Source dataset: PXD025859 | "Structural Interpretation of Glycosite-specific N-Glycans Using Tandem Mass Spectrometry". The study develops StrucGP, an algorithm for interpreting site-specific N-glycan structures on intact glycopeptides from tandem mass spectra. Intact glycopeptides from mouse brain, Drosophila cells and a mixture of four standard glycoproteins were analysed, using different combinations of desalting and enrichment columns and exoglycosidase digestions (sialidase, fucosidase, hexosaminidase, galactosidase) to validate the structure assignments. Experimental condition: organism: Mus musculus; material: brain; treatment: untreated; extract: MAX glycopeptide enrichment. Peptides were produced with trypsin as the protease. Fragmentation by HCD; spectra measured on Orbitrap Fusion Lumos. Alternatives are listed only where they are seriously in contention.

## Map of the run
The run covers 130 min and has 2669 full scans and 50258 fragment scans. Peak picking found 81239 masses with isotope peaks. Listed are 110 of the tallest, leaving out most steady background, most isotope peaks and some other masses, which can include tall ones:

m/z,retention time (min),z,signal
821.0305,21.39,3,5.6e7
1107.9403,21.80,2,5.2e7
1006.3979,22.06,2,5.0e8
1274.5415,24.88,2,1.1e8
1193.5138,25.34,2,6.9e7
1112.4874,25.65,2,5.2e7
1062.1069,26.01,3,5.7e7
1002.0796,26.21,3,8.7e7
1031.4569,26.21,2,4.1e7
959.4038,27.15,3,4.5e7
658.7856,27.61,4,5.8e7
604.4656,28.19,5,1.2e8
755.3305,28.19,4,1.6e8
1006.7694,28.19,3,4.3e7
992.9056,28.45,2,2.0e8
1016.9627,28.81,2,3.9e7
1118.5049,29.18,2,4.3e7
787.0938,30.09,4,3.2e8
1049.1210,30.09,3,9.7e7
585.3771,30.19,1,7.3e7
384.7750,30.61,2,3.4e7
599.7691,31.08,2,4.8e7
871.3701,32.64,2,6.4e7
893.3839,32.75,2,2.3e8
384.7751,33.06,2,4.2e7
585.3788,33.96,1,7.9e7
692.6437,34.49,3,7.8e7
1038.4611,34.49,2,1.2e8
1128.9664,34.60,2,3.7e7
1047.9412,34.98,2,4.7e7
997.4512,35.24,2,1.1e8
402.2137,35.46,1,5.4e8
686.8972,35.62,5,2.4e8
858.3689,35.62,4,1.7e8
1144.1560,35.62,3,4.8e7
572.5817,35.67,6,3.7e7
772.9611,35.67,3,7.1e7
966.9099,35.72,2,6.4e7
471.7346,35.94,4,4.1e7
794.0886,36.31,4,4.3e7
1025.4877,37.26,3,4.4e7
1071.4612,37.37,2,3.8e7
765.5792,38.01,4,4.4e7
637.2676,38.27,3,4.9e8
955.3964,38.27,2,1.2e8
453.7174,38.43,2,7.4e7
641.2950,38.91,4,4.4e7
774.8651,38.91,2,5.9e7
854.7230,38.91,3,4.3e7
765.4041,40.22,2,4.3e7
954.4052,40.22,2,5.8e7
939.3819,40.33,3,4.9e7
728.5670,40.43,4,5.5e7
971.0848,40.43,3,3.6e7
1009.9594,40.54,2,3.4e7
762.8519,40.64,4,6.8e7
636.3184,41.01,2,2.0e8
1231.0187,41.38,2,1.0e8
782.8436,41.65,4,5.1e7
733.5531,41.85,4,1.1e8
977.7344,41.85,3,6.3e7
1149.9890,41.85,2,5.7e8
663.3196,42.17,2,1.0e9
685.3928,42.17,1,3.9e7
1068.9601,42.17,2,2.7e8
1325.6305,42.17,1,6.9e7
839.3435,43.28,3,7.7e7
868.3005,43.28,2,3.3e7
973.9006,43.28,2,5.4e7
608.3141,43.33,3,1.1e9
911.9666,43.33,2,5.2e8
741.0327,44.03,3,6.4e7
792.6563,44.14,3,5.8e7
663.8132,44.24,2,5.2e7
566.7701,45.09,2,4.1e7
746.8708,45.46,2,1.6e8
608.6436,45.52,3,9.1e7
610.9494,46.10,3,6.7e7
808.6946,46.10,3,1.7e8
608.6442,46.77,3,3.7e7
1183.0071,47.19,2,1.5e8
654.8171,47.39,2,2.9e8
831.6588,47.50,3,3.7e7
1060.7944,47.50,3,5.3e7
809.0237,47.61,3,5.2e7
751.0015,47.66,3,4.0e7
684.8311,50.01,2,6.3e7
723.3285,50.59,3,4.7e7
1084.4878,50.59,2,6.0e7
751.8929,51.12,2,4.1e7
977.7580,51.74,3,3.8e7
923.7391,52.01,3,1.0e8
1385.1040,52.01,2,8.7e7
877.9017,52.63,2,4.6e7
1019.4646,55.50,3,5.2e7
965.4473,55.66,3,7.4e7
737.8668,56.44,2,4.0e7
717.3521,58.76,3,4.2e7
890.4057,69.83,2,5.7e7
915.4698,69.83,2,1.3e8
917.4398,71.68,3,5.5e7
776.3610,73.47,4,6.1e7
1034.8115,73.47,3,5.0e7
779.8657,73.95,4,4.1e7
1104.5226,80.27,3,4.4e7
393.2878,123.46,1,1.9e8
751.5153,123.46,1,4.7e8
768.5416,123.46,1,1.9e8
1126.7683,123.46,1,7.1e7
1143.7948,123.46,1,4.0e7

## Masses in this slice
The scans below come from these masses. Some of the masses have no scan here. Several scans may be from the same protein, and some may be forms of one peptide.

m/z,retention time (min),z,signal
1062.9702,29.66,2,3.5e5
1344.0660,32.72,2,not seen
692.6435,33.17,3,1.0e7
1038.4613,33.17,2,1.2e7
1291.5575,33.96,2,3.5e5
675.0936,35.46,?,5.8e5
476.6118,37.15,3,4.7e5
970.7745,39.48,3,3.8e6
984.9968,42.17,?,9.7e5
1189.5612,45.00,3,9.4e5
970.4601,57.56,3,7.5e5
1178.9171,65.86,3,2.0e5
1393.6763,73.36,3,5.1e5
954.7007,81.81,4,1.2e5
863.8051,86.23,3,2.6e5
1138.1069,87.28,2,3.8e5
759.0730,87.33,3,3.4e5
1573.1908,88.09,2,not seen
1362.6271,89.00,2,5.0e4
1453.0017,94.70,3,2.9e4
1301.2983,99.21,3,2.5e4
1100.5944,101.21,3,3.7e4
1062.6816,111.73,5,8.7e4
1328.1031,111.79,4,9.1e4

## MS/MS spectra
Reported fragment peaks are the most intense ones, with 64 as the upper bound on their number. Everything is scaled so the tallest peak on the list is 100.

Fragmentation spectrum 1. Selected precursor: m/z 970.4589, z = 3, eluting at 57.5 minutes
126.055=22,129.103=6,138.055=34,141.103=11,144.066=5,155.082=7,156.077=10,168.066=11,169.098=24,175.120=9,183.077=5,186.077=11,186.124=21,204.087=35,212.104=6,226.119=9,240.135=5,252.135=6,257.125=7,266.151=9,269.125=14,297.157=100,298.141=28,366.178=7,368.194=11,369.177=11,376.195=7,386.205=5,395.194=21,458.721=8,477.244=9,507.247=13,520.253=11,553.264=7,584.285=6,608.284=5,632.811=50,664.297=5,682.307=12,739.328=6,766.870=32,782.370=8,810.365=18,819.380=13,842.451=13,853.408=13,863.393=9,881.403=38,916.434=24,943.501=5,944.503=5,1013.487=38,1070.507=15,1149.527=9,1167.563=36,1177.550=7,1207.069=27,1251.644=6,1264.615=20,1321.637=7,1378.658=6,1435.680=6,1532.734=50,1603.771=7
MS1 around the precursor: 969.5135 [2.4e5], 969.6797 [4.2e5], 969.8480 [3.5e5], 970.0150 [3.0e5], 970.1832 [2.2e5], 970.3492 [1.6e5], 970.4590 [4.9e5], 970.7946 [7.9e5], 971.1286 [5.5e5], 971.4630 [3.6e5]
Assignments:
| m/z | ion |
|---|---|
| 141.103 | int(AP-CO) |
| 155.082 | int(PG) |
| 169.098 | int(AP) |
| 175.120 | y1 |
| 183.077 | b2-H2O |
| 212.104 | int(PN) |
| 226.119 | int(QP) |
| 240.135 | int(APA) |
| 252.135 | int(GPP) |
| 269.125 | int(PGGG) |
| 297.157 | int(PAQ) |
| 298.141 | b3 |
| 366.178 | int(PGGGP) |
| 368.194 | int(APAQ) |
| 369.177 | b4 |
| 376.195 | y3 |
| 458.721 | y8²⁺ |
| 477.244 | y4 |
| 507.247 | y9²⁺ |
| 553.264 | int(PPTEGA) |
| 584.285 | y11²⁺ |
| 608.284 | y5 |
| 632.811 | y12²⁺ |
| 766.870 | y16²⁺ |
| 819.380 | y7 |
| 916.434 | y8 |
| 1013.487 | y9 |
| 1070.507 | y10 |
| 1167.563 | y11 |
| 1207.069 | y26²⁺ |
| 1264.615 | y12 |
| 1321.637 | y13 |
| 1378.658 | y14 |
| 1435.680 | y15 |
| 1532.734 | y16 |
| 1603.771 | y17 |
Leading candidate: (+42.01)-SAPAQPPTEGAEGAAPGGGPPGPPPNMTSNR - almost certain
From: Vesicle-associated membrane protein 1 (VAMP1, Q0V7N0, Bos taurus)

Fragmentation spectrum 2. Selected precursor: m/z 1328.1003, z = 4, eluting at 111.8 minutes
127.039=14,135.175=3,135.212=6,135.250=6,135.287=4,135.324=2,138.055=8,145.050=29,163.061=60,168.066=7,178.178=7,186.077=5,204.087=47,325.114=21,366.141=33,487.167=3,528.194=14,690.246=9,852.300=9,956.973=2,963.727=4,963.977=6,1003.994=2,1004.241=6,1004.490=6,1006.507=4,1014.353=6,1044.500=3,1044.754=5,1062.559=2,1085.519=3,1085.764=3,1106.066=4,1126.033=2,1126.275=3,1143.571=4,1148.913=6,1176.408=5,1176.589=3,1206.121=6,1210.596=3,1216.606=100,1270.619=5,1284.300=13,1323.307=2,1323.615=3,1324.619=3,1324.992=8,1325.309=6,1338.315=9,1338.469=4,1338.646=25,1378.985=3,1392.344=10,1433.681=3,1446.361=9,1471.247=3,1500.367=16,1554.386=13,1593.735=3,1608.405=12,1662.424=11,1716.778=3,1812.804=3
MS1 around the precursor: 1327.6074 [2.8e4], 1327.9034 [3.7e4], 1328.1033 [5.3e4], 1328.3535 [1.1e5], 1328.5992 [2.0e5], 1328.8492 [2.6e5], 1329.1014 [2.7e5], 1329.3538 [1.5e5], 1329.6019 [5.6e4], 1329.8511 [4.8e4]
Assignments: none
Leading candidate: unknown

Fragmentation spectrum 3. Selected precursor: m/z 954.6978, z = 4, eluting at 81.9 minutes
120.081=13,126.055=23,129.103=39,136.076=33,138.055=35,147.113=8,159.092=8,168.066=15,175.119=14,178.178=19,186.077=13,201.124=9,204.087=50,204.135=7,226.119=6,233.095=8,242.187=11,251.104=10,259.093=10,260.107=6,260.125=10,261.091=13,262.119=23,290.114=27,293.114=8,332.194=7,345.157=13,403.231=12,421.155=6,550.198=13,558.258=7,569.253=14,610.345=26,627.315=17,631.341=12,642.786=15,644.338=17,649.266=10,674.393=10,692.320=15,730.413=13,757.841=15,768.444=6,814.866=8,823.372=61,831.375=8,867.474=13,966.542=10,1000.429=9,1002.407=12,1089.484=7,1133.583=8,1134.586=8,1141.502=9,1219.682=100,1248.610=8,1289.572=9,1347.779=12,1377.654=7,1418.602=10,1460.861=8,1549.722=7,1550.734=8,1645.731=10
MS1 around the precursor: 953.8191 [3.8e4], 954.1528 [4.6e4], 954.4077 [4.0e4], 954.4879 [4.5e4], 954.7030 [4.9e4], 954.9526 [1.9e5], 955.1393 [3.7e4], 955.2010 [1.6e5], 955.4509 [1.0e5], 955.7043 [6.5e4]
Assignments:
| m/z | ion |
|---|---|
| 136.076 | immonium Y |
| 175.119 | y1 |
| 290.114 | b3-H3PO4 |
| 403.231 | y3 |
| 421.155 | b4-H3PO4 |
| 550.198 | b5-H3PO4 |
| 610.345 | y11²⁺ |
| 631.341 | y5 |
| 649.266 | b6-H3PO4 |
| 674.393 | y12²⁺ |
| 730.413 | y6 |
| 867.474 | y7 |
| 966.542 | y8 |
| 1219.682 | y11 |
| 1347.779 | y12 |
| 1460.861 | y13 |
Leading candidate: GS(+79.97)YMEVEDNRS(+79.97)QVETEDLILKPGVVHVIDIDR - about even / GS(+79.97)YMEVEDNRSQVET(+79.97)EDLILKPGVVHVIDIDR - less likely
Localization is not certain.
From: Aquaporin-4 (Aqp4, P55088)

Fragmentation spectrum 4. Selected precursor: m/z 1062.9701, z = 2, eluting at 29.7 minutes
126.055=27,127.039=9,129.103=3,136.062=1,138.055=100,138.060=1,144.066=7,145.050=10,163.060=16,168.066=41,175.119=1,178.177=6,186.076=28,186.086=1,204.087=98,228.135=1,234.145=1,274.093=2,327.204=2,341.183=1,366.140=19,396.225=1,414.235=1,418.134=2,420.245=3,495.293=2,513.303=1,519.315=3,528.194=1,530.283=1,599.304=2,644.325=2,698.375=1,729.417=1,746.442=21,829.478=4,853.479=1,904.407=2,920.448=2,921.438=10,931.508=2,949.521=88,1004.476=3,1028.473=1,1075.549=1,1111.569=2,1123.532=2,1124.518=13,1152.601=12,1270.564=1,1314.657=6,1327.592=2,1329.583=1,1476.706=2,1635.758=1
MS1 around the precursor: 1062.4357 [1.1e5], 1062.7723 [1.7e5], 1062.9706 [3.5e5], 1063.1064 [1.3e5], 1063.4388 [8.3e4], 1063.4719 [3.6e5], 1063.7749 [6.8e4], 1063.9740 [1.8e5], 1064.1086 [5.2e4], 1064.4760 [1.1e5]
Assignments:
| m/z | ion |
|---|---|
| 129.103 | y1-H2O |
| 138.055 | oxonium HexNAc fragment |
| 144.066 | oxonium HexNAc fragment |
| 168.066 | oxonium HexNAc-2H2O |
| 186.076 | oxonium HexNAc-H2O |
| 204.087 | oxonium HexNAc |
| 228.135 | b2 |
| 234.145 | y2 |
| 327.204 | b3 |
| 366.140 | oxonium HexHexNAc |
| 396.225 | b4-H2O |
| 414.235 | b4 |
| 420.245 | y4 |
| 495.293 | b5-H2O |
| 513.303 | b5 |
| 519.315 | y5 |
| 528.194 | oxonium Hex2HexNAc |
| 746.442 | Y0 |
| 949.521 | Y1 |
| 1152.601 | Y2 |
| 1314.657 | Y3 |
| 1476.706 | Y4 |
Leading candidate: INVSVSK with an N-glycan of about 1378 Da, composition not settled - highly likely
From: Sodium leak channel NALCN (Nalcn, Q8BXR5)

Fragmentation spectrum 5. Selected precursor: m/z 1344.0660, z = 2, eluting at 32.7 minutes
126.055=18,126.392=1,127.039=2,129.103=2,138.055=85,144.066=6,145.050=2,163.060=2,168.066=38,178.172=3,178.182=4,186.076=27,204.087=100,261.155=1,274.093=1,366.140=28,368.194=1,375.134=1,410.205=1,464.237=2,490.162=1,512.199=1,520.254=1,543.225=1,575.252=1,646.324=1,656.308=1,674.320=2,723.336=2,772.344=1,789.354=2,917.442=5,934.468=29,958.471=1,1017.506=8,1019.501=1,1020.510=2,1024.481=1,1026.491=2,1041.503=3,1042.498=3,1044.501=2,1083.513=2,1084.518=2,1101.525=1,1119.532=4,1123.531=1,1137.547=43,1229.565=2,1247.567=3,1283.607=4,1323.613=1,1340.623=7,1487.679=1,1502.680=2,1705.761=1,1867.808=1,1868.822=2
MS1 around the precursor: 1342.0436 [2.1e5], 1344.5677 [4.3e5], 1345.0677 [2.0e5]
Assignments:
| m/z | ion |
|---|---|
| 129.103 | y1-H2O |
| 138.055 | oxonium HexNAc fragment |
| 144.066 | oxonium HexNAc fragment |
| 168.066 | oxonium HexNAc-2H2O |
| 186.076 | oxonium HexNAc-H2O |
| 204.087 | oxonium HexNAc |
| 261.155 | y2 |
| 366.140 | oxonium HexHexNAc |
| 375.134 | int(VDC(+57.02)) |
| 512.199 | oxonium HexHexNAcFuc |
| 520.254 | y4 |
| 575.252 | b5 |
| 646.324 | a6 |
| 656.308 | b6-H2O |
| 674.320 | b6 |
| 934.468 | Y0 |
| 1137.547 | Y1 |
| 1283.607 | Y1+Fuc |
| 1340.623 | Y2 |
| 1502.680 | Y3 |
Leading candidate: LSVDC(+57.02)VNK, glycosylated (about 1753 Da of glycan, composition uncertain) - highly likely
From: Synaptoporin (Synpr, Q8BGN8)

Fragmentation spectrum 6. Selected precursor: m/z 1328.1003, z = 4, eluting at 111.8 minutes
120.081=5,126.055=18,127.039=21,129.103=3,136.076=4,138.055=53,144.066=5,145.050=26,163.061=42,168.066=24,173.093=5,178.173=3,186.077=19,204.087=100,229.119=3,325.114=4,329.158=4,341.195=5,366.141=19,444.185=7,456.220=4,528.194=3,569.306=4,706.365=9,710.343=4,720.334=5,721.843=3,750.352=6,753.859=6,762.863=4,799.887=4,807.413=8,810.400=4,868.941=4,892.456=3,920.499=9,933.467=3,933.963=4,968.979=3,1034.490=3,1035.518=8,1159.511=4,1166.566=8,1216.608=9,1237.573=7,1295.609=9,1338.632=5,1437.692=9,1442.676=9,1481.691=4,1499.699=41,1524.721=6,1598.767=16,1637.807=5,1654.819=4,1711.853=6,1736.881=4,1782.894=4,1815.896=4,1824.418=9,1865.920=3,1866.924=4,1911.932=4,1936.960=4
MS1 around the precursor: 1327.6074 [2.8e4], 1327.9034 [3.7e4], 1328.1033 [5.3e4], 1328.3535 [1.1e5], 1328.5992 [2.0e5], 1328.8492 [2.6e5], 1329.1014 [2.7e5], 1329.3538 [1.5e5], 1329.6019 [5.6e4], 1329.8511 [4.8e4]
Assignments: none
Leading candidate: unknown

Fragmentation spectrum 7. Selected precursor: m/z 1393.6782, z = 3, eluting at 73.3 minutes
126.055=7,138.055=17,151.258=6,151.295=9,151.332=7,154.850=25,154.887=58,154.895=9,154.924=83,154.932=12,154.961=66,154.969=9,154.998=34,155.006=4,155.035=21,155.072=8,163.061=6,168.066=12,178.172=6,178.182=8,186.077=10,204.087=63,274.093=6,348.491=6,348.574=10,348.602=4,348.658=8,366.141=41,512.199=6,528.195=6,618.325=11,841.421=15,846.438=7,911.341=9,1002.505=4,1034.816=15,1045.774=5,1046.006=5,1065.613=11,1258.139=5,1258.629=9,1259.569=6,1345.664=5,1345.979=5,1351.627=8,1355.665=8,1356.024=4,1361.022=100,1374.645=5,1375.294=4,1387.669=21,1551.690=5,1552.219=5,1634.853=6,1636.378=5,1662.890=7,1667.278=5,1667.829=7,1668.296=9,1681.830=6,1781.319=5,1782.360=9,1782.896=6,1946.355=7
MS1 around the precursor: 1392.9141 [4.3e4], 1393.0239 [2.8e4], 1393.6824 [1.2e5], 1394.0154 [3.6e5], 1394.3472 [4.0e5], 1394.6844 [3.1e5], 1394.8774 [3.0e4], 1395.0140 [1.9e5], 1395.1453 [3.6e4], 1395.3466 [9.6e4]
Assignments: none
Leading candidate: no confident match

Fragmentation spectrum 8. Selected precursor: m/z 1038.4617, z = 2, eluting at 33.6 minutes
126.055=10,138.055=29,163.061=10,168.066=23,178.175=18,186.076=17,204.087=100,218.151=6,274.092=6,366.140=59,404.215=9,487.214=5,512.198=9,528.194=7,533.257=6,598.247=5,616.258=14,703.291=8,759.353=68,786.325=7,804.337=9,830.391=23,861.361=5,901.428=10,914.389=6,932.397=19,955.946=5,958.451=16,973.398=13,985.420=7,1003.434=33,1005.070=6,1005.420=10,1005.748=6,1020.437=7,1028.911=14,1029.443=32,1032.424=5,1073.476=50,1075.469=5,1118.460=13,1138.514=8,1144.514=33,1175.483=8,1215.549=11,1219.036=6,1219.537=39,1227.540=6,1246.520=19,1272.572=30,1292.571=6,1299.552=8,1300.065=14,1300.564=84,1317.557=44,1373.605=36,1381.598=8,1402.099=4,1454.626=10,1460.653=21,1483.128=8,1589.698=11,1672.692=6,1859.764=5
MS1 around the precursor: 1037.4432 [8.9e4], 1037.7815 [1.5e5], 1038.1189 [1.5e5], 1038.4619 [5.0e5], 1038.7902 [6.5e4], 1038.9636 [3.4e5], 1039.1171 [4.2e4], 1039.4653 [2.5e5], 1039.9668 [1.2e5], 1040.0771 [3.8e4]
Assignments:
| m/z | ion |
|---|---|
| 218.151 | y2 |
| 404.215 | y4 |
| 487.214 | b6 |
| 533.257 | y5 |
| 598.247 | b7-H2O |
| 616.258 | b7 |
| 703.291 | b8 |
| 759.353 | y7 |
| 786.325 | b9-H2O |
| 804.337 | b9 |
| 830.391 | y8 |
| 861.361 | b10 |
| 901.428 | y9 |
| 914.389 | b11-H2O |
| 932.397 | b11 |
| 958.451 | y10 |
| 985.420 | b12-H2O |
| 1003.434 | b12 |
| 1029.443 | prec-H2O²⁺ |
| 1073.476 | y11 |
| 1118.460 | b13 |
| 1144.514 | y12 |
| 1175.483 | b14 |
| 1215.549 | y13 |
| 1246.520 | b15 |
| 1272.572 | y14 |
| 1299.552 | b16-H2O |
| 1317.557 | b16 |
| 1460.653 | y16 |
| 1589.698 | y17 |
| 1672.692 | b19 |
Leading candidate: AGEASAESTGAADGAAPEEGEAK - almost certain
From: Brain acid soluble protein 1 (Basp1, Q91XV3)

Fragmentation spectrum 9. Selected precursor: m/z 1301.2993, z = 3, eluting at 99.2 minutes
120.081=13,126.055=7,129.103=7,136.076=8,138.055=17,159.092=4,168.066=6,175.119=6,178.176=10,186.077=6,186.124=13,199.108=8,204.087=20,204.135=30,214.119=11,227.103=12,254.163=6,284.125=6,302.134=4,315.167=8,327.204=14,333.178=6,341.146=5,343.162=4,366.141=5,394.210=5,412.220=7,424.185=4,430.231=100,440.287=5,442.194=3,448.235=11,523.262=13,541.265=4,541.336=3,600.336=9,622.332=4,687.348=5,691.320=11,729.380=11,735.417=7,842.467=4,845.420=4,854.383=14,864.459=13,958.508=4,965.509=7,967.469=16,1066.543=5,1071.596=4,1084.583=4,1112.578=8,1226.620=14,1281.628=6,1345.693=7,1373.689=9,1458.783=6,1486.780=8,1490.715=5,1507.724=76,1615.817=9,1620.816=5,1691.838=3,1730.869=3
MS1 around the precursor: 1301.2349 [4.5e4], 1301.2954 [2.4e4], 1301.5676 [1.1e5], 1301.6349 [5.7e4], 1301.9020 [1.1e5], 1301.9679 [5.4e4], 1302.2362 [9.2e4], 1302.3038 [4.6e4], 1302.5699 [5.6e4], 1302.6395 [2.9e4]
Assignments:
| m/z | ion |
|---|---|
| 120.081 | immonium F |
| 136.076 | immonium Y |
| 175.119 | y1 |
| 186.124 | a2 |
| 214.119 | b2 |
| 315.167 | int(SLN) |
| 327.204 | b3 |
| 341.146 | int(PEN) |
| 440.287 | b4 |
| 442.194 | int(PENT) |
| 448.235 | y3 |
| 541.265 | int(PENTV) |
| 541.336 | b5 |
| 691.320 | y6 |
| 845.420 | b8 |
| 854.383 | y7 |
| 958.508 | b9 |
| 967.469 | y8 |
| 1066.543 | y9 |
| 1071.596 | b10 |
| 1281.628 | y11 |
| 1507.724 | y13 |
| 1620.816 | y14 |
| 1691.838 | y15 |
Leading candidate: NVILTSGC(+57.02)IIGAC(+57.02)C(+57.02)SLNTFEAIPENTVIYGADC(+57.02)LR - almost certain
From: Dynactin subunit 6 (Dctn6, Q9WUB4)

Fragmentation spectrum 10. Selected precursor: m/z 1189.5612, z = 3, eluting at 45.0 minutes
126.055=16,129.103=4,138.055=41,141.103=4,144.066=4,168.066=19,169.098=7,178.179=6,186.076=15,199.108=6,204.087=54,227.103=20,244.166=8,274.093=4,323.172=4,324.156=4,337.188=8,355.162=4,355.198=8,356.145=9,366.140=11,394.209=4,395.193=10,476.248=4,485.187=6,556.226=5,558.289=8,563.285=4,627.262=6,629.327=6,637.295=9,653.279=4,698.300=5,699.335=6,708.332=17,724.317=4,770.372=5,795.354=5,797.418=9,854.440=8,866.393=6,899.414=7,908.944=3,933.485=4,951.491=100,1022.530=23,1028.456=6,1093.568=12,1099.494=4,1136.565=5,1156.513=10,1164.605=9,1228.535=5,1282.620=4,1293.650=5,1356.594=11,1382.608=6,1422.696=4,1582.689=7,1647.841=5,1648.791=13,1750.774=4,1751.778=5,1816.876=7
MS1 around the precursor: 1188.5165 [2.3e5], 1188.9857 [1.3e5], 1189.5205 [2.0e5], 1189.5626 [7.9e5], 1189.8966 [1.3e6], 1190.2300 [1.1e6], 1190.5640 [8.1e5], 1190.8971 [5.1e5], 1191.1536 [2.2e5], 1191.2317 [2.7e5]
Assignments:
| m/z | ion |
|---|---|
| 129.103 | y1-H2O |
| 141.103 | int(PA-CO) |
| 169.098 | int(PA) |
| 199.108 | int(EP-CO) |
| 227.103 | int(EP) |
| 244.166 | y2 |
| 323.172 | int(APGP) |
| 324.156 | int(PEP) |
| 337.188 | int(PAPA) |
| 355.162 | int(EQP) |
| 355.198 | int(PEK) |
| 356.145 | int(EPE) |
| 394.209 | int(PGPAA) |
| 395.193 | int(PEPA) |
| 476.248 | y11²⁺ |
| 485.187 | int(PEQ(+0.98)E) |
| 556.226 | int(PEQ(+0.98)EA) |
| 558.289 | y6 |
| 563.285 | int(PEPAPA) |
| 627.262 | int(PEQ(+0.98)EAA) |
| 629.327 | y7 |
| 653.279 | int(PAPEQ(+0.98)E) |
| 797.418 | y9 |
| 854.440 | y10 |
| 899.414 | b9 |
| 908.944 | y20²⁺ |
| 933.485 | y11-H2O |
| 951.491 | y11 |
| 1022.530 | y12 |
| 1093.568 | y13 |
| 1099.494 | b11 |
| 1164.605 | y14 |
| 1228.535 | b12 |
| 1293.650 | y15 |
| 1356.594 | b13 |
| 1422.696 | y16 |
| 1582.689 | b15 |
| 1648.791 | y18 |
| 1750.774 | b17 |
| 1751.778 | b17+i |
| 1816.876 | y20 |
Leading candidate: AEPEKSEGAAEEQPEPAPAPEQ(+0.98)EAAAPGPAAGGEAPK - almost certain
From: Brain acid soluble protein 1 (Basp1, Q91XV3)

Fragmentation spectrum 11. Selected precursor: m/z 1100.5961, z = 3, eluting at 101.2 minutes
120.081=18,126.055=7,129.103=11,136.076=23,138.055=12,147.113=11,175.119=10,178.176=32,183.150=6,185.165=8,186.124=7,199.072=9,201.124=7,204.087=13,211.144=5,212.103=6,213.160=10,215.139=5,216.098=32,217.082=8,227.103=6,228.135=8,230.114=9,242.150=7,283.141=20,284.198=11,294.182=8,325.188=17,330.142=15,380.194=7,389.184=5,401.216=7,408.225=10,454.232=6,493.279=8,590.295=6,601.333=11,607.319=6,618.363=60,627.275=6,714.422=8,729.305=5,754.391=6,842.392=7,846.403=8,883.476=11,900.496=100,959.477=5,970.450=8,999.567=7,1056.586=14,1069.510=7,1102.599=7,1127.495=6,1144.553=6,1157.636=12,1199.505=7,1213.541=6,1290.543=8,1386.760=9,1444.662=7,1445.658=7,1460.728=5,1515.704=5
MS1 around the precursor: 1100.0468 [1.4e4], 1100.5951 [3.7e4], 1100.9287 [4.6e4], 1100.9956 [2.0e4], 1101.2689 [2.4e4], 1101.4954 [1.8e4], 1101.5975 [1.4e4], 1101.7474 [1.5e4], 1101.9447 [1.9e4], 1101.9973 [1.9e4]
Assignments:
| m/z | ion |
|---|---|
| 120.081 | immonium F |
| 129.103 | y1-H2O |
| 147.113 | y1 |
| 183.150 | int(PL-CO) |
| 185.165 | a2 |
| 201.124 | int(SI) |
| 211.144 | int(PL) |
| 212.103 | int(TQ-H2O) |
| 213.160 | b2 |
| 215.139 | int(IT) |
| 228.135 | int(QV) |
| 230.114 | int(TQ) |
| 242.150 | int(IQ) |
| 283.141 | int(PGQ) |
| 284.198 | b3 |
| 294.182 | y2 |
| 325.188 | int(PLN) |
| 380.194 | int(PGQP) |
| 408.225 | y3 |
| 493.279 | int(PGQPL) |
| 601.333 | b6-H2O |
| 607.319 | int(PGQPLN) |
| 618.363 | y5 |
| 714.422 | b7-H2O |
| 883.476 | y8-NH3 |
| 900.496 | y8 |
| 999.567 | y9 |
| 1056.586 | y10 |
| 1157.636 | y11 |
| 1460.728 | b15 |
Leading candidate: VLAFTSIGDGPLSSDIQVITQTGVPGQPLNFK - highly likely
From: Receptor-type tyrosine-protein phosphatase delta (Ptprd, Q64487)

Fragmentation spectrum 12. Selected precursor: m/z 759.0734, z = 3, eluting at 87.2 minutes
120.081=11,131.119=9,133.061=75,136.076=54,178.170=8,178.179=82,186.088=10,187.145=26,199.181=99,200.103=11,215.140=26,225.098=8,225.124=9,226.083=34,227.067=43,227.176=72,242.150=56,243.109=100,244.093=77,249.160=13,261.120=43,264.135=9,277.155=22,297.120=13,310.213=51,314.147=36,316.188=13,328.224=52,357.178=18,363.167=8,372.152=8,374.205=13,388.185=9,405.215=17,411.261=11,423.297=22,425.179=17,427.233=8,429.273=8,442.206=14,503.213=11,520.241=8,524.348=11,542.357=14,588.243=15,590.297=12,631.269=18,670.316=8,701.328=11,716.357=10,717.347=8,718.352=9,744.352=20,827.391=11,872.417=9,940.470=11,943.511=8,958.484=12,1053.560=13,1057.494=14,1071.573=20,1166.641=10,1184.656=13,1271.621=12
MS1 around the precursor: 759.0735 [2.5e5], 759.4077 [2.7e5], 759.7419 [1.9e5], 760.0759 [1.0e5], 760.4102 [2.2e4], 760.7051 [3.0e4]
Assignments:
| m/z | ion |
|---|---|
| 133.061 | y1 |
| 136.076 | immonium Y |
| 186.088 | int(NA) |
| 187.145 | int(IT-CO) |
| 199.181 | a2 |
| 200.103 | int(AQ) |
| 215.140 | int(IT) |
| 227.176 | b2 |
| 242.150 | int(QI) |
| 243.109 | y2-H2O |
| 244.093 | y2-NH3 |
| 249.160 | int(YL-CO) |
| 261.120 | y2 |
| 277.155 | int(YL) |
| 310.213 | b3-H2O |
| 314.147 | int(QNA) |
| 316.188 | int(TIT) |
| 328.224 | b3 |
| 357.178 | y3-NH3 |
| 363.167 | int(AQY) |
| 372.152 | int(QDQ) |
| 374.205 | y3 |
| 388.185 | int(TGTQ) |
| 405.215 | int(QYL) |
| 423.297 | b4-H2O |
| 427.233 | int(IQNA) |
| 429.273 | int(ITIT) |
| 442.206 | int(QNAQ) |
| 524.348 | b5-H2O |
| 542.357 | b5 |
| 943.511 | b9 |
| 1053.560 | b10-H2O |
| 1071.573 | b10 |
| 1166.641 | b11-H2O |
| 1184.656 | b11 |
Leading candidate: IITITGTQDQIQNAQYLLQN - highly likely
From: Heterogeneous nuclear ribonucleoprotein K (Hnrnpk, P61979)

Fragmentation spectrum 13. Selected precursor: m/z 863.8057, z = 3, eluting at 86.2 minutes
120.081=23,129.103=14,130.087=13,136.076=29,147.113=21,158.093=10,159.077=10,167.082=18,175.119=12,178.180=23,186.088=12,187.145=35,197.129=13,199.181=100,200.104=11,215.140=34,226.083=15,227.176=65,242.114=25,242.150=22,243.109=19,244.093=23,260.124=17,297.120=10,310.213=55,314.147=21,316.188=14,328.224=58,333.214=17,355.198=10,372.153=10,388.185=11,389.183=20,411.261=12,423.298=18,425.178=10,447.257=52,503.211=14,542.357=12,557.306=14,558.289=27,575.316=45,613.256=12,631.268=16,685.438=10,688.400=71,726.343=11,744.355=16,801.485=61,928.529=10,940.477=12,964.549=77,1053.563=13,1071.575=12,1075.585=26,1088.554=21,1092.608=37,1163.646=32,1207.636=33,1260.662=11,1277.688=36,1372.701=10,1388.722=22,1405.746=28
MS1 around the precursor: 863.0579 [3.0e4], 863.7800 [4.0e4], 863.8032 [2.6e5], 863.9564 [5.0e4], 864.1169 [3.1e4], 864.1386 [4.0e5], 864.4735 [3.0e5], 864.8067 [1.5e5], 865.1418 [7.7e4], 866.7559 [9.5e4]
Compared with scan 12, the neutral mass is about 314.20 Da heavier. Shared peaks include scan 12's b2, b3, b5 and b10. Shifted by that mass: scan 12's y1 to 447.257 (y4 here), y2 to 575.316 (y5 here), y3 to 688.400 (y6 here).
Assignments:
| m/z | ion |
|---|---|
| 129.103 | y1-H2O |
| 130.087 | y1-NH3 |
| 136.076 | immonium Y |
| 147.113 | y1 |
| 158.093 | int(NA-CO) |
| 159.077 | int(TG) |
| 186.088 | int(NA) |
| 187.145 | int(IT-CO) |
| 197.129 | int(IT-H2O) |
| 199.181 | a2 |
| 200.104 | int(AQ) |
| 215.140 | int(IT) |
| 227.176 | b2 |
| 242.114 | int(TGT-H2O) |
| 242.150 | int(QI) |
| 243.109 | int(QN) |
| 244.093 | int(QD) |
| 260.124 | int(TGT) |
| 310.213 | b3-H2O |
| 314.147 | int(QNA) |
| 316.188 | y3-NH3 |
| 328.224 | b3 |
| 333.214 | y3 |
| 372.153 | int(QDQ) |
| 388.185 | int(TGTQ) |
| 423.298 | b4-H2O |
| 447.257 | y4 |
| 542.357 | b5 |
| 557.306 | y5-H2O |
| 558.289 | y5-NH3 |
| 575.316 | y5 |
| 688.400 | y6 |
| 801.485 | y7 |
| 964.549 | y8 |
| 1053.563 | b10-H2O |
| 1071.575 | b10 |
| 1075.585 | y9-NH3 |
| 1092.608 | y9 |
| 1163.646 | y10 |
| 1260.662 | y11-NH3 |
| 1277.688 | y11 |
| 1388.722 | y12-NH3 |
| 1405.746 | y12 |
Leading candidate: IITITGTQDQIQNAQYLLQNSVK - almost certain
From: Heterogeneous nuclear ribonucleoprotein K (Hnrnpk, P61979)

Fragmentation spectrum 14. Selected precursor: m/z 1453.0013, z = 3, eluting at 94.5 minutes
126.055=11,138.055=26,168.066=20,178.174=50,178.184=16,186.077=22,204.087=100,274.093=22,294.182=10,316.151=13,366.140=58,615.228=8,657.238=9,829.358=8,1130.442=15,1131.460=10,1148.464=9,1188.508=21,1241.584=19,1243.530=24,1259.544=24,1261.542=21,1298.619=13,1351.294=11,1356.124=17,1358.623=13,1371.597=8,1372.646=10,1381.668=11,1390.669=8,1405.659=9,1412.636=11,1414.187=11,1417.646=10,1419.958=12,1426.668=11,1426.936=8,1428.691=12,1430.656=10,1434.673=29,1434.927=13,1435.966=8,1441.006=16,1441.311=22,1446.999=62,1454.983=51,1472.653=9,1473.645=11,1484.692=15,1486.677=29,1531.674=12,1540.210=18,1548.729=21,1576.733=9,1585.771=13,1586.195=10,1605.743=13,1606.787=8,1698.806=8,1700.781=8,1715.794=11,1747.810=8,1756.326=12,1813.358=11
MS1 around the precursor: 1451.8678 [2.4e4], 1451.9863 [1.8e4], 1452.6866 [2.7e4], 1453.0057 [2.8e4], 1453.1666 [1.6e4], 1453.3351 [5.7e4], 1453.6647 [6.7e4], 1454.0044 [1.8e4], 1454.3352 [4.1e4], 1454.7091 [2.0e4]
Assignments:
| m/z | ion |
|---|---|
| 1188.508 | b11 |
| 1259.544 | b12 |
| 1358.623 | b13 |
| 1417.646 | y26-H2O²⁺ |
| 1426.668 | y26²⁺ |
| 1446.999 | prec-H2O³⁺ |
| 1473.645 | b27²⁺ |
| 1576.733 | y29-NH3²⁺ |
| 1747.810 | y32²⁺ |
Leading candidate: (-17.03)-QIADFM(+15.99)ASTSHAVFPTSSMNFSMM(+15.99)TPINDLHTADSLNLAK - less likely / (-17.03)-QIADFM(+15.99)ASTSHAVFPTSSMNFSM(+15.99)MTPINDLHTADSLNLAK - less likely / (-17.03)-QIADFM(+15.99)ASTSHAVFPTSSM(+15.99)NFSMMTPINDLHTADSLNLAK - less likely
Localization is not certain.
From: Adducin 2 (ADD2, F1MXA4, Bos taurus), if the peptide is right

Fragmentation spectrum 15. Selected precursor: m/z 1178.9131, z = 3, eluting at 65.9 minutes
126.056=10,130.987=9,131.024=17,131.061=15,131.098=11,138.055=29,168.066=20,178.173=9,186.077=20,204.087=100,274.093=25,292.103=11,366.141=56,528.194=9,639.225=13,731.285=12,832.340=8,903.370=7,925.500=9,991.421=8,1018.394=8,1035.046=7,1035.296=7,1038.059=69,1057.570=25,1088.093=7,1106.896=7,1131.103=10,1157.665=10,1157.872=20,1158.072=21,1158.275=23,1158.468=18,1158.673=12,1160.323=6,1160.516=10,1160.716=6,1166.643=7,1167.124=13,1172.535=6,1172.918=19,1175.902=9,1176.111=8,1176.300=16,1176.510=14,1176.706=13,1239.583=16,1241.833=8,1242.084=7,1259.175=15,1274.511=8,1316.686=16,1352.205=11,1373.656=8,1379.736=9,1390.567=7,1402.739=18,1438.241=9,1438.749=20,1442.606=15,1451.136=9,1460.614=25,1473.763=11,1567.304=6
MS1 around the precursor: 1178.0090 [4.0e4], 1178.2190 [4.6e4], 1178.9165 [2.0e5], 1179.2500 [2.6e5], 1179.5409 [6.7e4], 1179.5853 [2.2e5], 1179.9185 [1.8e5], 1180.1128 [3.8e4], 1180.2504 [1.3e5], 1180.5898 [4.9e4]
Assignments:
| m/z | ion |
|---|---|
| 731.285 | b8 |
| 832.340 | b9 |
| 903.370 | b10 |
| 925.500 | y17²⁺ |
| 1018.394 | b11 |
| 1038.059 | y20²⁺ |
| 1057.570 | y10 |
| 1131.103 | y22²⁺ |
| 1166.643 | y23²⁺ |
| 1172.918 | prec-H2O³⁺ |
| 1239.583 | b27²⁺ |
| 1259.175 | y26²⁺ |
| 1274.511 | b15 |
| 1316.686 | y27²⁺ |
| 1352.205 | y28²⁺ |
| 1402.739 | y29²⁺ |
| 1438.241 | y30²⁺ |
| 1438.749 | y30²⁺+i |
| 1442.606 | b17-H2O |
| 1460.614 | b17 |
| 1473.763 | y31²⁺ |
Leading candidate: SEGEGEAATADGGAASVPGAGPKPWQVPASASEVQIR - highly likely
From: BRISC and BRCA1-A complex member 1 (Babam1, Q3UI43)

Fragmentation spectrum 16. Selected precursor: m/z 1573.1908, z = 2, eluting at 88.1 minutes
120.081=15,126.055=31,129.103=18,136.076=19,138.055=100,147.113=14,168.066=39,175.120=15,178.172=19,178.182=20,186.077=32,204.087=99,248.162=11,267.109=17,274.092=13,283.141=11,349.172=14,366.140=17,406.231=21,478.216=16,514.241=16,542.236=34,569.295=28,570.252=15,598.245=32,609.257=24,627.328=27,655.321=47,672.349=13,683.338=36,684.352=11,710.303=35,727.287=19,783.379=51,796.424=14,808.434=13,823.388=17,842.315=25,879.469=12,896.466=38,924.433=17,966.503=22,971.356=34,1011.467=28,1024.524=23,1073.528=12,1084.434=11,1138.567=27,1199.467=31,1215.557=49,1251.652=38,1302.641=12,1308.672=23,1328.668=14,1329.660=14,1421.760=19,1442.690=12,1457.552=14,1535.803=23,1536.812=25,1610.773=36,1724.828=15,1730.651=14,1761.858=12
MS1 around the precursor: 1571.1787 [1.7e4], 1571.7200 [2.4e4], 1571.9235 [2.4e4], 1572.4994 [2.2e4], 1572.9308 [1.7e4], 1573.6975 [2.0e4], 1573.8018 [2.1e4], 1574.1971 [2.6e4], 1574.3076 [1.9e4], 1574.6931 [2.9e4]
Assignments:
| m/z | ion |
|---|---|
| 120.081 | immonium F |
| 129.103 | y1-H2O |
| 136.076 | immonium Y |
| 147.113 | y1 |
| 248.162 | y2 |
| 406.231 | y4 |
| 569.295 | y5 |
| 570.252 | a5 |
| 598.245 | b5 |
| 683.338 | y6 |
| 727.287 | b6 |
| 796.424 | y7 |
| 842.315 | b7 |
| 971.356 | b8 |
| 1073.528 | y9 |
| 1084.434 | b9 |
| 1199.467 | b10 |
| 1302.641 | y11 |
| 1457.552 | b12 |
| 1730.651 | b15 |
Leading candidate: C(+39.99)GFIHEDELDEETGDITQNYINYGTTK - more likely than not
From: Vesicular glutamate transporter 2 (Slc17a6, Q8BLE7), if the peptide is right

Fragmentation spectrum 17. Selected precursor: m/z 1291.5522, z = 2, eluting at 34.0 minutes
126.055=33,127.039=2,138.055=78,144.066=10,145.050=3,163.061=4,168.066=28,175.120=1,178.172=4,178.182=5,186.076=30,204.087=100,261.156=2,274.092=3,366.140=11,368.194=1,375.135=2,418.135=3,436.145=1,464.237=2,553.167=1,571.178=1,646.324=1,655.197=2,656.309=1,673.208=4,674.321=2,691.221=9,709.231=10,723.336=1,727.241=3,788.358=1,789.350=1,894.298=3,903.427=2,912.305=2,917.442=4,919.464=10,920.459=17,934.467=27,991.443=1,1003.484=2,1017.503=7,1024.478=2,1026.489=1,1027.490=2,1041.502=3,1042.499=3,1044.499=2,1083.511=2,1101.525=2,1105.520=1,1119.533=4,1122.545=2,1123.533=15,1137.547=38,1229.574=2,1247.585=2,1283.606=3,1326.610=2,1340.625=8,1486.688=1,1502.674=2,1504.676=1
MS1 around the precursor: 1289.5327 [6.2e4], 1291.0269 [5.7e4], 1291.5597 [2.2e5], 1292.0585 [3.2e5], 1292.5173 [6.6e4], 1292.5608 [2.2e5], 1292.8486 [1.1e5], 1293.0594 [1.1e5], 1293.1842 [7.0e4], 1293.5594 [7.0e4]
Assignments:
| m/z | ion |
|---|---|
| 138.055 | oxonium HexNAc fragment |
| 144.066 | oxonium HexNAc fragment |
| 168.066 | oxonium HexNAc-2H2O |
| 186.076 | oxonium HexNAc-H2O |
| 204.087 | oxonium HexNAc |
| 261.156 | y2 |
| 366.140 | oxonium HexHexNAc |
| 375.135 | int(VDC(+57.02)) |
| 646.324 | a6 |
| 656.309 | b6-H2O |
| 674.321 | b6 |
| 788.358 | b7 |
| 934.467 | Y0 |
| 1137.547 | Y1 |
| 1283.606 | Y1+Fuc |
| 1340.625 | Y2 |
| 1486.688 | Y2+Fuc |
| 1502.674 | Y3 |
Leading candidate: LSVDC(+57.02)VN(+1647.61)K - highly likely
From: Synaptoporin (Synpr, Q8BGN8)

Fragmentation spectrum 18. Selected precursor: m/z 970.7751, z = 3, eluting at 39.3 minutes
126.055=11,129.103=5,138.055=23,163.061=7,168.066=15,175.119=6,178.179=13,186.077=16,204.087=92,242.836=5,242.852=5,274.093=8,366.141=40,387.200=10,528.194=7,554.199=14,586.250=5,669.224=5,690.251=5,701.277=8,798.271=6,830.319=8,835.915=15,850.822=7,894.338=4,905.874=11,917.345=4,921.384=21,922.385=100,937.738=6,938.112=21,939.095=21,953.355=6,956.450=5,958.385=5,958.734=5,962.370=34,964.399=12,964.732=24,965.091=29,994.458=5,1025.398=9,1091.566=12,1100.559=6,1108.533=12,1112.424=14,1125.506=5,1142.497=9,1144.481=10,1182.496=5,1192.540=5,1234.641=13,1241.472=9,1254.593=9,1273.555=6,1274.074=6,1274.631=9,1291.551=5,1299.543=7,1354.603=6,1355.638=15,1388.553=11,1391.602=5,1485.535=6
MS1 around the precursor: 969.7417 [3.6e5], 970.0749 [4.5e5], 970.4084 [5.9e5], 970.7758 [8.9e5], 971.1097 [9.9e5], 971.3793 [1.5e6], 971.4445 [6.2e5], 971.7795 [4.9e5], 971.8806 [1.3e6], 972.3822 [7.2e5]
Assignments:
| m/z | ion |
|---|---|
| 129.103 | y1-H2O |
| 835.915 | y16²⁺ |
| 905.874 | b17²⁺ |
| 938.112 | prec-H3PO4³⁺ |
| 953.355 | b9 |
| 965.091 | prec-NH3³⁺ |
| 1100.559 | y11 |
| 1142.497 | b12-H3PO4 |
| 1182.496 | b23²⁺ |
| 1291.551 | y25²⁺ |
| 1391.602 | y27²⁺ |
Leading candidate: KAEGAGT(+79.97)EEEGTPKESEPQAAADATEVK - less likely / KAEGAGTEEEGT(+79.97)PKESEPQAAADATEVK - less likely
Localization is not certain.
From: Brain acid soluble protein 1 (Basp1, Q91XV3), if the peptide is right

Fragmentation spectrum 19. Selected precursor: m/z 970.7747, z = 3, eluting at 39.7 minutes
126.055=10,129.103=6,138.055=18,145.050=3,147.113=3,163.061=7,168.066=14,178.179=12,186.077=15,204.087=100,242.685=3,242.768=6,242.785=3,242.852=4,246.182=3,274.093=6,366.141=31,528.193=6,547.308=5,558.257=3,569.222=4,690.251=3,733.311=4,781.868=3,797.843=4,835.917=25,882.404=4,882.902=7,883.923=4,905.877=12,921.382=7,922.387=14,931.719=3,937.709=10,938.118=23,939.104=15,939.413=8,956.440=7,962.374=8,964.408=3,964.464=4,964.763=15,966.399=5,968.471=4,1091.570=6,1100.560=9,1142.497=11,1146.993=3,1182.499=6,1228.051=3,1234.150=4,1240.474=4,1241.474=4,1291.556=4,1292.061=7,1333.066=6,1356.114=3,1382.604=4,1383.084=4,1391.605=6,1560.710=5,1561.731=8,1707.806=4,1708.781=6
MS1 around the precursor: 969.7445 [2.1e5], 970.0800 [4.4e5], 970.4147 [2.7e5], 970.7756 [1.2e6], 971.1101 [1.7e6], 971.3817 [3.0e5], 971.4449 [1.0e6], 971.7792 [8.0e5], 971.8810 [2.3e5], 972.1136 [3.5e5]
Assignments:
| m/z | ion |
|---|---|
| 129.103 | y1-H2O |
| 147.113 | y1 |
| 246.182 | y2 |
| 547.308 | y5 |
| 733.311 | b14²⁺ |
| 797.843 | b15²⁺ |
| 835.917 | y16²⁺ |
| 905.877 | b17²⁺ |
| 938.118 | prec-H3PO4³⁺ |
| 964.763 | prec-H2O³⁺ |
| 1100.560 | y11 |
| 1142.497 | b12-H3PO4 |
| 1182.499 | b23²⁺ |
| 1240.474 | b12 |
| 1241.474 | b12+i |
| 1291.556 | y25²⁺ |
| 1292.061 | y25²⁺+i |
| 1333.066 | b26²⁺ |
| 1382.604 | b27²⁺ |
| 1383.084 | y27-NH3²⁺ |
| 1391.605 | y27²⁺ |
Leading candidate: KAEGAGTEEEGT(+79.97)PKESEPQAAADATEVK - about even / KAEGAGT(+79.97)EEEGTPKESEPQAAADATEVK - less likely
Localization is not certain.
From: Brain acid soluble protein 1 (Basp1, Q91XV3), if the peptide is right

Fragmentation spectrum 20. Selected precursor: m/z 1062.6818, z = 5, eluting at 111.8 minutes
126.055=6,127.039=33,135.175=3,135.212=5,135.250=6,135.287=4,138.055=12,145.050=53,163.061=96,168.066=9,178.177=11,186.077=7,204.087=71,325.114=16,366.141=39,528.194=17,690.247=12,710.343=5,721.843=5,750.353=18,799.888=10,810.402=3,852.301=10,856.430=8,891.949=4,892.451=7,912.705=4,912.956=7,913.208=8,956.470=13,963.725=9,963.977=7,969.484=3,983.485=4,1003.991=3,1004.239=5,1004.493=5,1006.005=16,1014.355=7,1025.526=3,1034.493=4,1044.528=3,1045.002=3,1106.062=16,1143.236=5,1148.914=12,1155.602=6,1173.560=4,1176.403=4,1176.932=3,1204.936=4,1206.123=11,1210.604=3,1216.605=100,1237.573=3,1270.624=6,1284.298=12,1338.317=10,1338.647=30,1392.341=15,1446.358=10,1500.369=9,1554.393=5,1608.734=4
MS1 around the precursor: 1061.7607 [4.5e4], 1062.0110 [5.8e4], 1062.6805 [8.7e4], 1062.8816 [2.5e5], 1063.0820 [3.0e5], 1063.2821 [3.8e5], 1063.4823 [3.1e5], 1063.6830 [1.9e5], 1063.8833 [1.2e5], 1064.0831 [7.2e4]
Assignments:
| m/z | ion |
|---|---|
| 138.055 | oxonium HexNAc fragment |
| 168.066 | oxonium HexNAc-2H2O |
| 186.077 | oxonium HexNAc-H2O |
| 204.087 | oxonium HexNAc |
| 366.141 | oxonium HexHexNAc |
| 528.194 | oxonium Hex2HexNAc |
| 721.843 | y12²⁺ |
| 750.353 | y13²⁺ |
| 799.888 | y14²⁺ |
| 856.430 | y15²⁺ |
| 891.949 | y16²⁺ |
| 892.451 | y16²⁺+i |
| 912.705 | Y1⁴⁺ |
| 912.956 | Y1⁴⁺+i |
| 913.208 | Y1⁴⁺+2i |
| 956.470 | y17²⁺ |
| 1003.991 | Y3⁴⁺ |
| 1004.239 | Y3⁴⁺+i |
| 1004.493 | Y3⁴⁺+2i |
| 1006.005 | y18²⁺ |
| 1034.493 | b9 |
| 1106.062 | y20²⁺ |
| 1148.914 | Y0³⁺ |
| 1155.602 | y21²⁺ |
| 1206.123 | y22²⁺ |
| 1216.605 | b11-H2O |
| 1284.298 | Y2³⁺ |
| 1338.317 | Y3³⁺ |
| 1338.647 | Y3³⁺+i |
| 1392.341 | Y4³⁺ |
| 1446.358 | Y5³⁺ |
Leading candidate: RGDDLYTN(+1864.63)VTVSLVEALVGFEMDITHLDGHK - highly likely
From: DnaJ homolog subfamily B member 11 (Dnajb11, Q99KV1)

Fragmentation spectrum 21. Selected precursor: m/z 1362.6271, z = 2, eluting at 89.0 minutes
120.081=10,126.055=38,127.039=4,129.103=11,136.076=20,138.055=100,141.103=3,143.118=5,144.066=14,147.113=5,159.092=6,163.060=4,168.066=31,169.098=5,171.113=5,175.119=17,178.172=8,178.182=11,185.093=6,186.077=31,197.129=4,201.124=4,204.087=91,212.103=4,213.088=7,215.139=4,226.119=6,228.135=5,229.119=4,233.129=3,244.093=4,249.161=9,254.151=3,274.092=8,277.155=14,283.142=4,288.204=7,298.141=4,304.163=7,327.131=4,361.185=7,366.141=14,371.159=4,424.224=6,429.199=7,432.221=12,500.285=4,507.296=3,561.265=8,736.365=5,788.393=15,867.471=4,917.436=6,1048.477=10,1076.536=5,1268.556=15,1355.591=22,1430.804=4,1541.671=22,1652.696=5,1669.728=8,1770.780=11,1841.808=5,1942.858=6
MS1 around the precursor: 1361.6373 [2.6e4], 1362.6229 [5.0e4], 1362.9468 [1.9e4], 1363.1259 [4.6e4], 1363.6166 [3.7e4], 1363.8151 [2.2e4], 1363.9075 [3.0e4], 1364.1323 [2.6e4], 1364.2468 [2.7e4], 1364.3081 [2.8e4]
Assignments:
| m/z | ion |
|---|---|
| 120.081 | immonium F |
| 136.076 | immonium Y |
| 159.092 | immonium W |
| 175.119 | y1 |
| 228.135 | int(GAV) |
| 249.161 | a2 |
| 277.155 | b2 |
| 304.163 | y2 |
| 361.185 | y3 |
| 424.224 | b3 |
| 432.221 | y4 |
| 561.265 | y5 |
| 788.393 | y8 |
| 917.436 | y9 |
| 1048.477 | y10 |
| 1268.556 | y12 |
| 1355.591 | y13 |
| 1541.671 | y14 |
| 1652.696 | y15-NH3 |
| 1669.728 | y15 |
| 1770.780 | y16 |
| 1841.808 | y17 |
| 1942.858 | y18 |
Leading candidate: IYFAGTETATQWSGYMEGAVEAGER - almost certain
From: Amine oxidase [flavin-containing] A (Maoa, Q64133)

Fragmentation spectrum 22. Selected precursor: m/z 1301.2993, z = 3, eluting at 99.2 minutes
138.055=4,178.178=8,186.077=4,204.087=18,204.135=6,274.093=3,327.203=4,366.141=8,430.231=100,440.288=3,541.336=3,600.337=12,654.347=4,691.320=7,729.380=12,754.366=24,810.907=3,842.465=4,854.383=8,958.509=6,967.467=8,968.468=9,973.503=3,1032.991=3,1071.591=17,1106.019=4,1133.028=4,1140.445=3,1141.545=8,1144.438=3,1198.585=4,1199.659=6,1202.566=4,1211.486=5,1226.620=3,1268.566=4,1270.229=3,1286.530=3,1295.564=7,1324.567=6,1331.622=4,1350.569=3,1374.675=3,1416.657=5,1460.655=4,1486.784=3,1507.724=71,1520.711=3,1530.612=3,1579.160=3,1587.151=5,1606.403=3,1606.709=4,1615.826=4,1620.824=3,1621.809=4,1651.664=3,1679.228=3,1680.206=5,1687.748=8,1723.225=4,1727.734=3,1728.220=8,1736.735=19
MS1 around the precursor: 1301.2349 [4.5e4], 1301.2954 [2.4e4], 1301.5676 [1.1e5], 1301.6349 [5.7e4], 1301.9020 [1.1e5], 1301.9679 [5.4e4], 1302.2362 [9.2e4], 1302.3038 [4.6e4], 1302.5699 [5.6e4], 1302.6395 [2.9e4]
The same precursor as scan 9 and at about the same time. Recurring here: that scan's b4, b5, b9, b10, y6, y7, y8 and y13.
Assignments:
| m/z | ion |
|---|---|
| 327.203 | b3 |
| 440.288 | b4 |
| 541.336 | b5 |
| 654.347 | int(PENTVI) |
| 691.320 | y6 |
| 754.366 | y13²⁺ |
| 810.907 | y14²⁺ |
| 854.383 | y7 |
| 958.509 | b9 |
| 967.467 | y8 |
| 968.468 | y8+i |
| 1071.591 | b10 |
| 1507.724 | y13 |
| 1520.711 | y27-NH3²⁺ |
Leading candidate: NVILTSGC(+57.02)IIGAC(+57.02)C(+57.02)SLNTFEAIPENTVIYGADC(+57.02)LR - highly likely
From: Dynactin subunit 6 (Dctn6, Q9WUB4)

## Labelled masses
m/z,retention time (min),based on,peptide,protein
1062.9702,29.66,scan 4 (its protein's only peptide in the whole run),INVSVSK carrying about 1378 Da of N-glycan of unsettled composition,Nalcn (rests on one peptide)
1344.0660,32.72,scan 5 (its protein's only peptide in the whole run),"LSVDC(+57.02)VNK with an N-glycan of about 1753 Da, composition not settled",Synpr (rests on one peptide)
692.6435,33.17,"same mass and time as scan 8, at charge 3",AGEASAESTGAADGAAPEEGEAK,Basp1
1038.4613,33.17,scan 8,AGEASAESTGAADGAAPEEGEAK,Basp1
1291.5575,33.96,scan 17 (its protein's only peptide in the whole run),LSVDC(+57.02)VN(+1647.61)K,Synpr (rests on one peptide)
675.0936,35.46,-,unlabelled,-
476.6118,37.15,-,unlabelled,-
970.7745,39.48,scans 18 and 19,KAEGAGTEEEGT(+79.97)PKESEPQAAADATEVK (uncertain),"Basp1, if the peptide is right"
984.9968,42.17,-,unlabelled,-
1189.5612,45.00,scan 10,AEPEKSEGAAEEQPEPAPAPEQ(+0.98)EAAAPGPAAGGEAPK,Basp1
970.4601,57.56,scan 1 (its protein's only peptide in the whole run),(+42.01)-SAPAQPPTEGAEGAAPGGGPPGPPPNMTSNR,VAMP1 (rests on one peptide)
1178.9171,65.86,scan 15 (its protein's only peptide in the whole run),SEGEGEAATADGGAASVPGAGPKPWQVPASASEVQIR,Babam1 (rests on one peptide)
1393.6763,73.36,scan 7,unlabelled,-
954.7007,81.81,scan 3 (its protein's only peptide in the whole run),GS(+79.97)YMEVEDNRS(+79.97)QVETEDLILKPGVVHVIDIDR (site uncertain),Aqp4 (rests on one peptide)
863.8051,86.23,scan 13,IITITGTQDQIQNAQYLLQNSVK,Hnrnpk
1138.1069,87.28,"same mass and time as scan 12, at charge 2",IITITGTQDQIQNAQYLLQN,Hnrnpk
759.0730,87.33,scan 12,IITITGTQDQIQNAQYLLQN,Hnrnpk
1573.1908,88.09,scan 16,C(+39.99)GFIHEDELDEETGDITQNYINYGTTK (uncertain),"Slc17a6, if the peptide is right"
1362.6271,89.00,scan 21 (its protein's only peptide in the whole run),IYFAGTETATQWSGYMEGAVEAGER,Maoa (rests on one peptide)
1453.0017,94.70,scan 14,(-17.03)-QIADFM(+15.99)ASTSHAVFPTSSMNFSMM(+15.99)TPINDLHTADSLNLAK (only a guess),"ADD2, if the peptide is right"
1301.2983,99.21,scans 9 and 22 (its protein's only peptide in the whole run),NVILTSGC(+57.02)IIGAC(+57.02)C(+57.02)SLNTFEAIPENTVIYGADC(+57.02)LR,Dctn6 (rests on one peptide)
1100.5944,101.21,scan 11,VLAFTSIGDGPLSSDIQVITQTGVPGQPLNFK,Ptprd
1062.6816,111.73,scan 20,RGDDLYTN(+1864.63)VTVSLVEALVGFEMDITHLDGHK,Dnajb11
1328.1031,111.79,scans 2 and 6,unlabelled,-

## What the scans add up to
- Scans 8 and 10: 2 peptides of Brain acid soluble protein 1 (Basp1, Q91XV3). These scans cover residues 87-146 of its 226 residues. Scans 18 and 19 may belong here too.
- Scans 12 and 13: 2 peptides of Heterogeneous nuclear ribonucleoprotein K (Hnrnpk, P61979). These scans cover residues 434-456 of its 463 residues.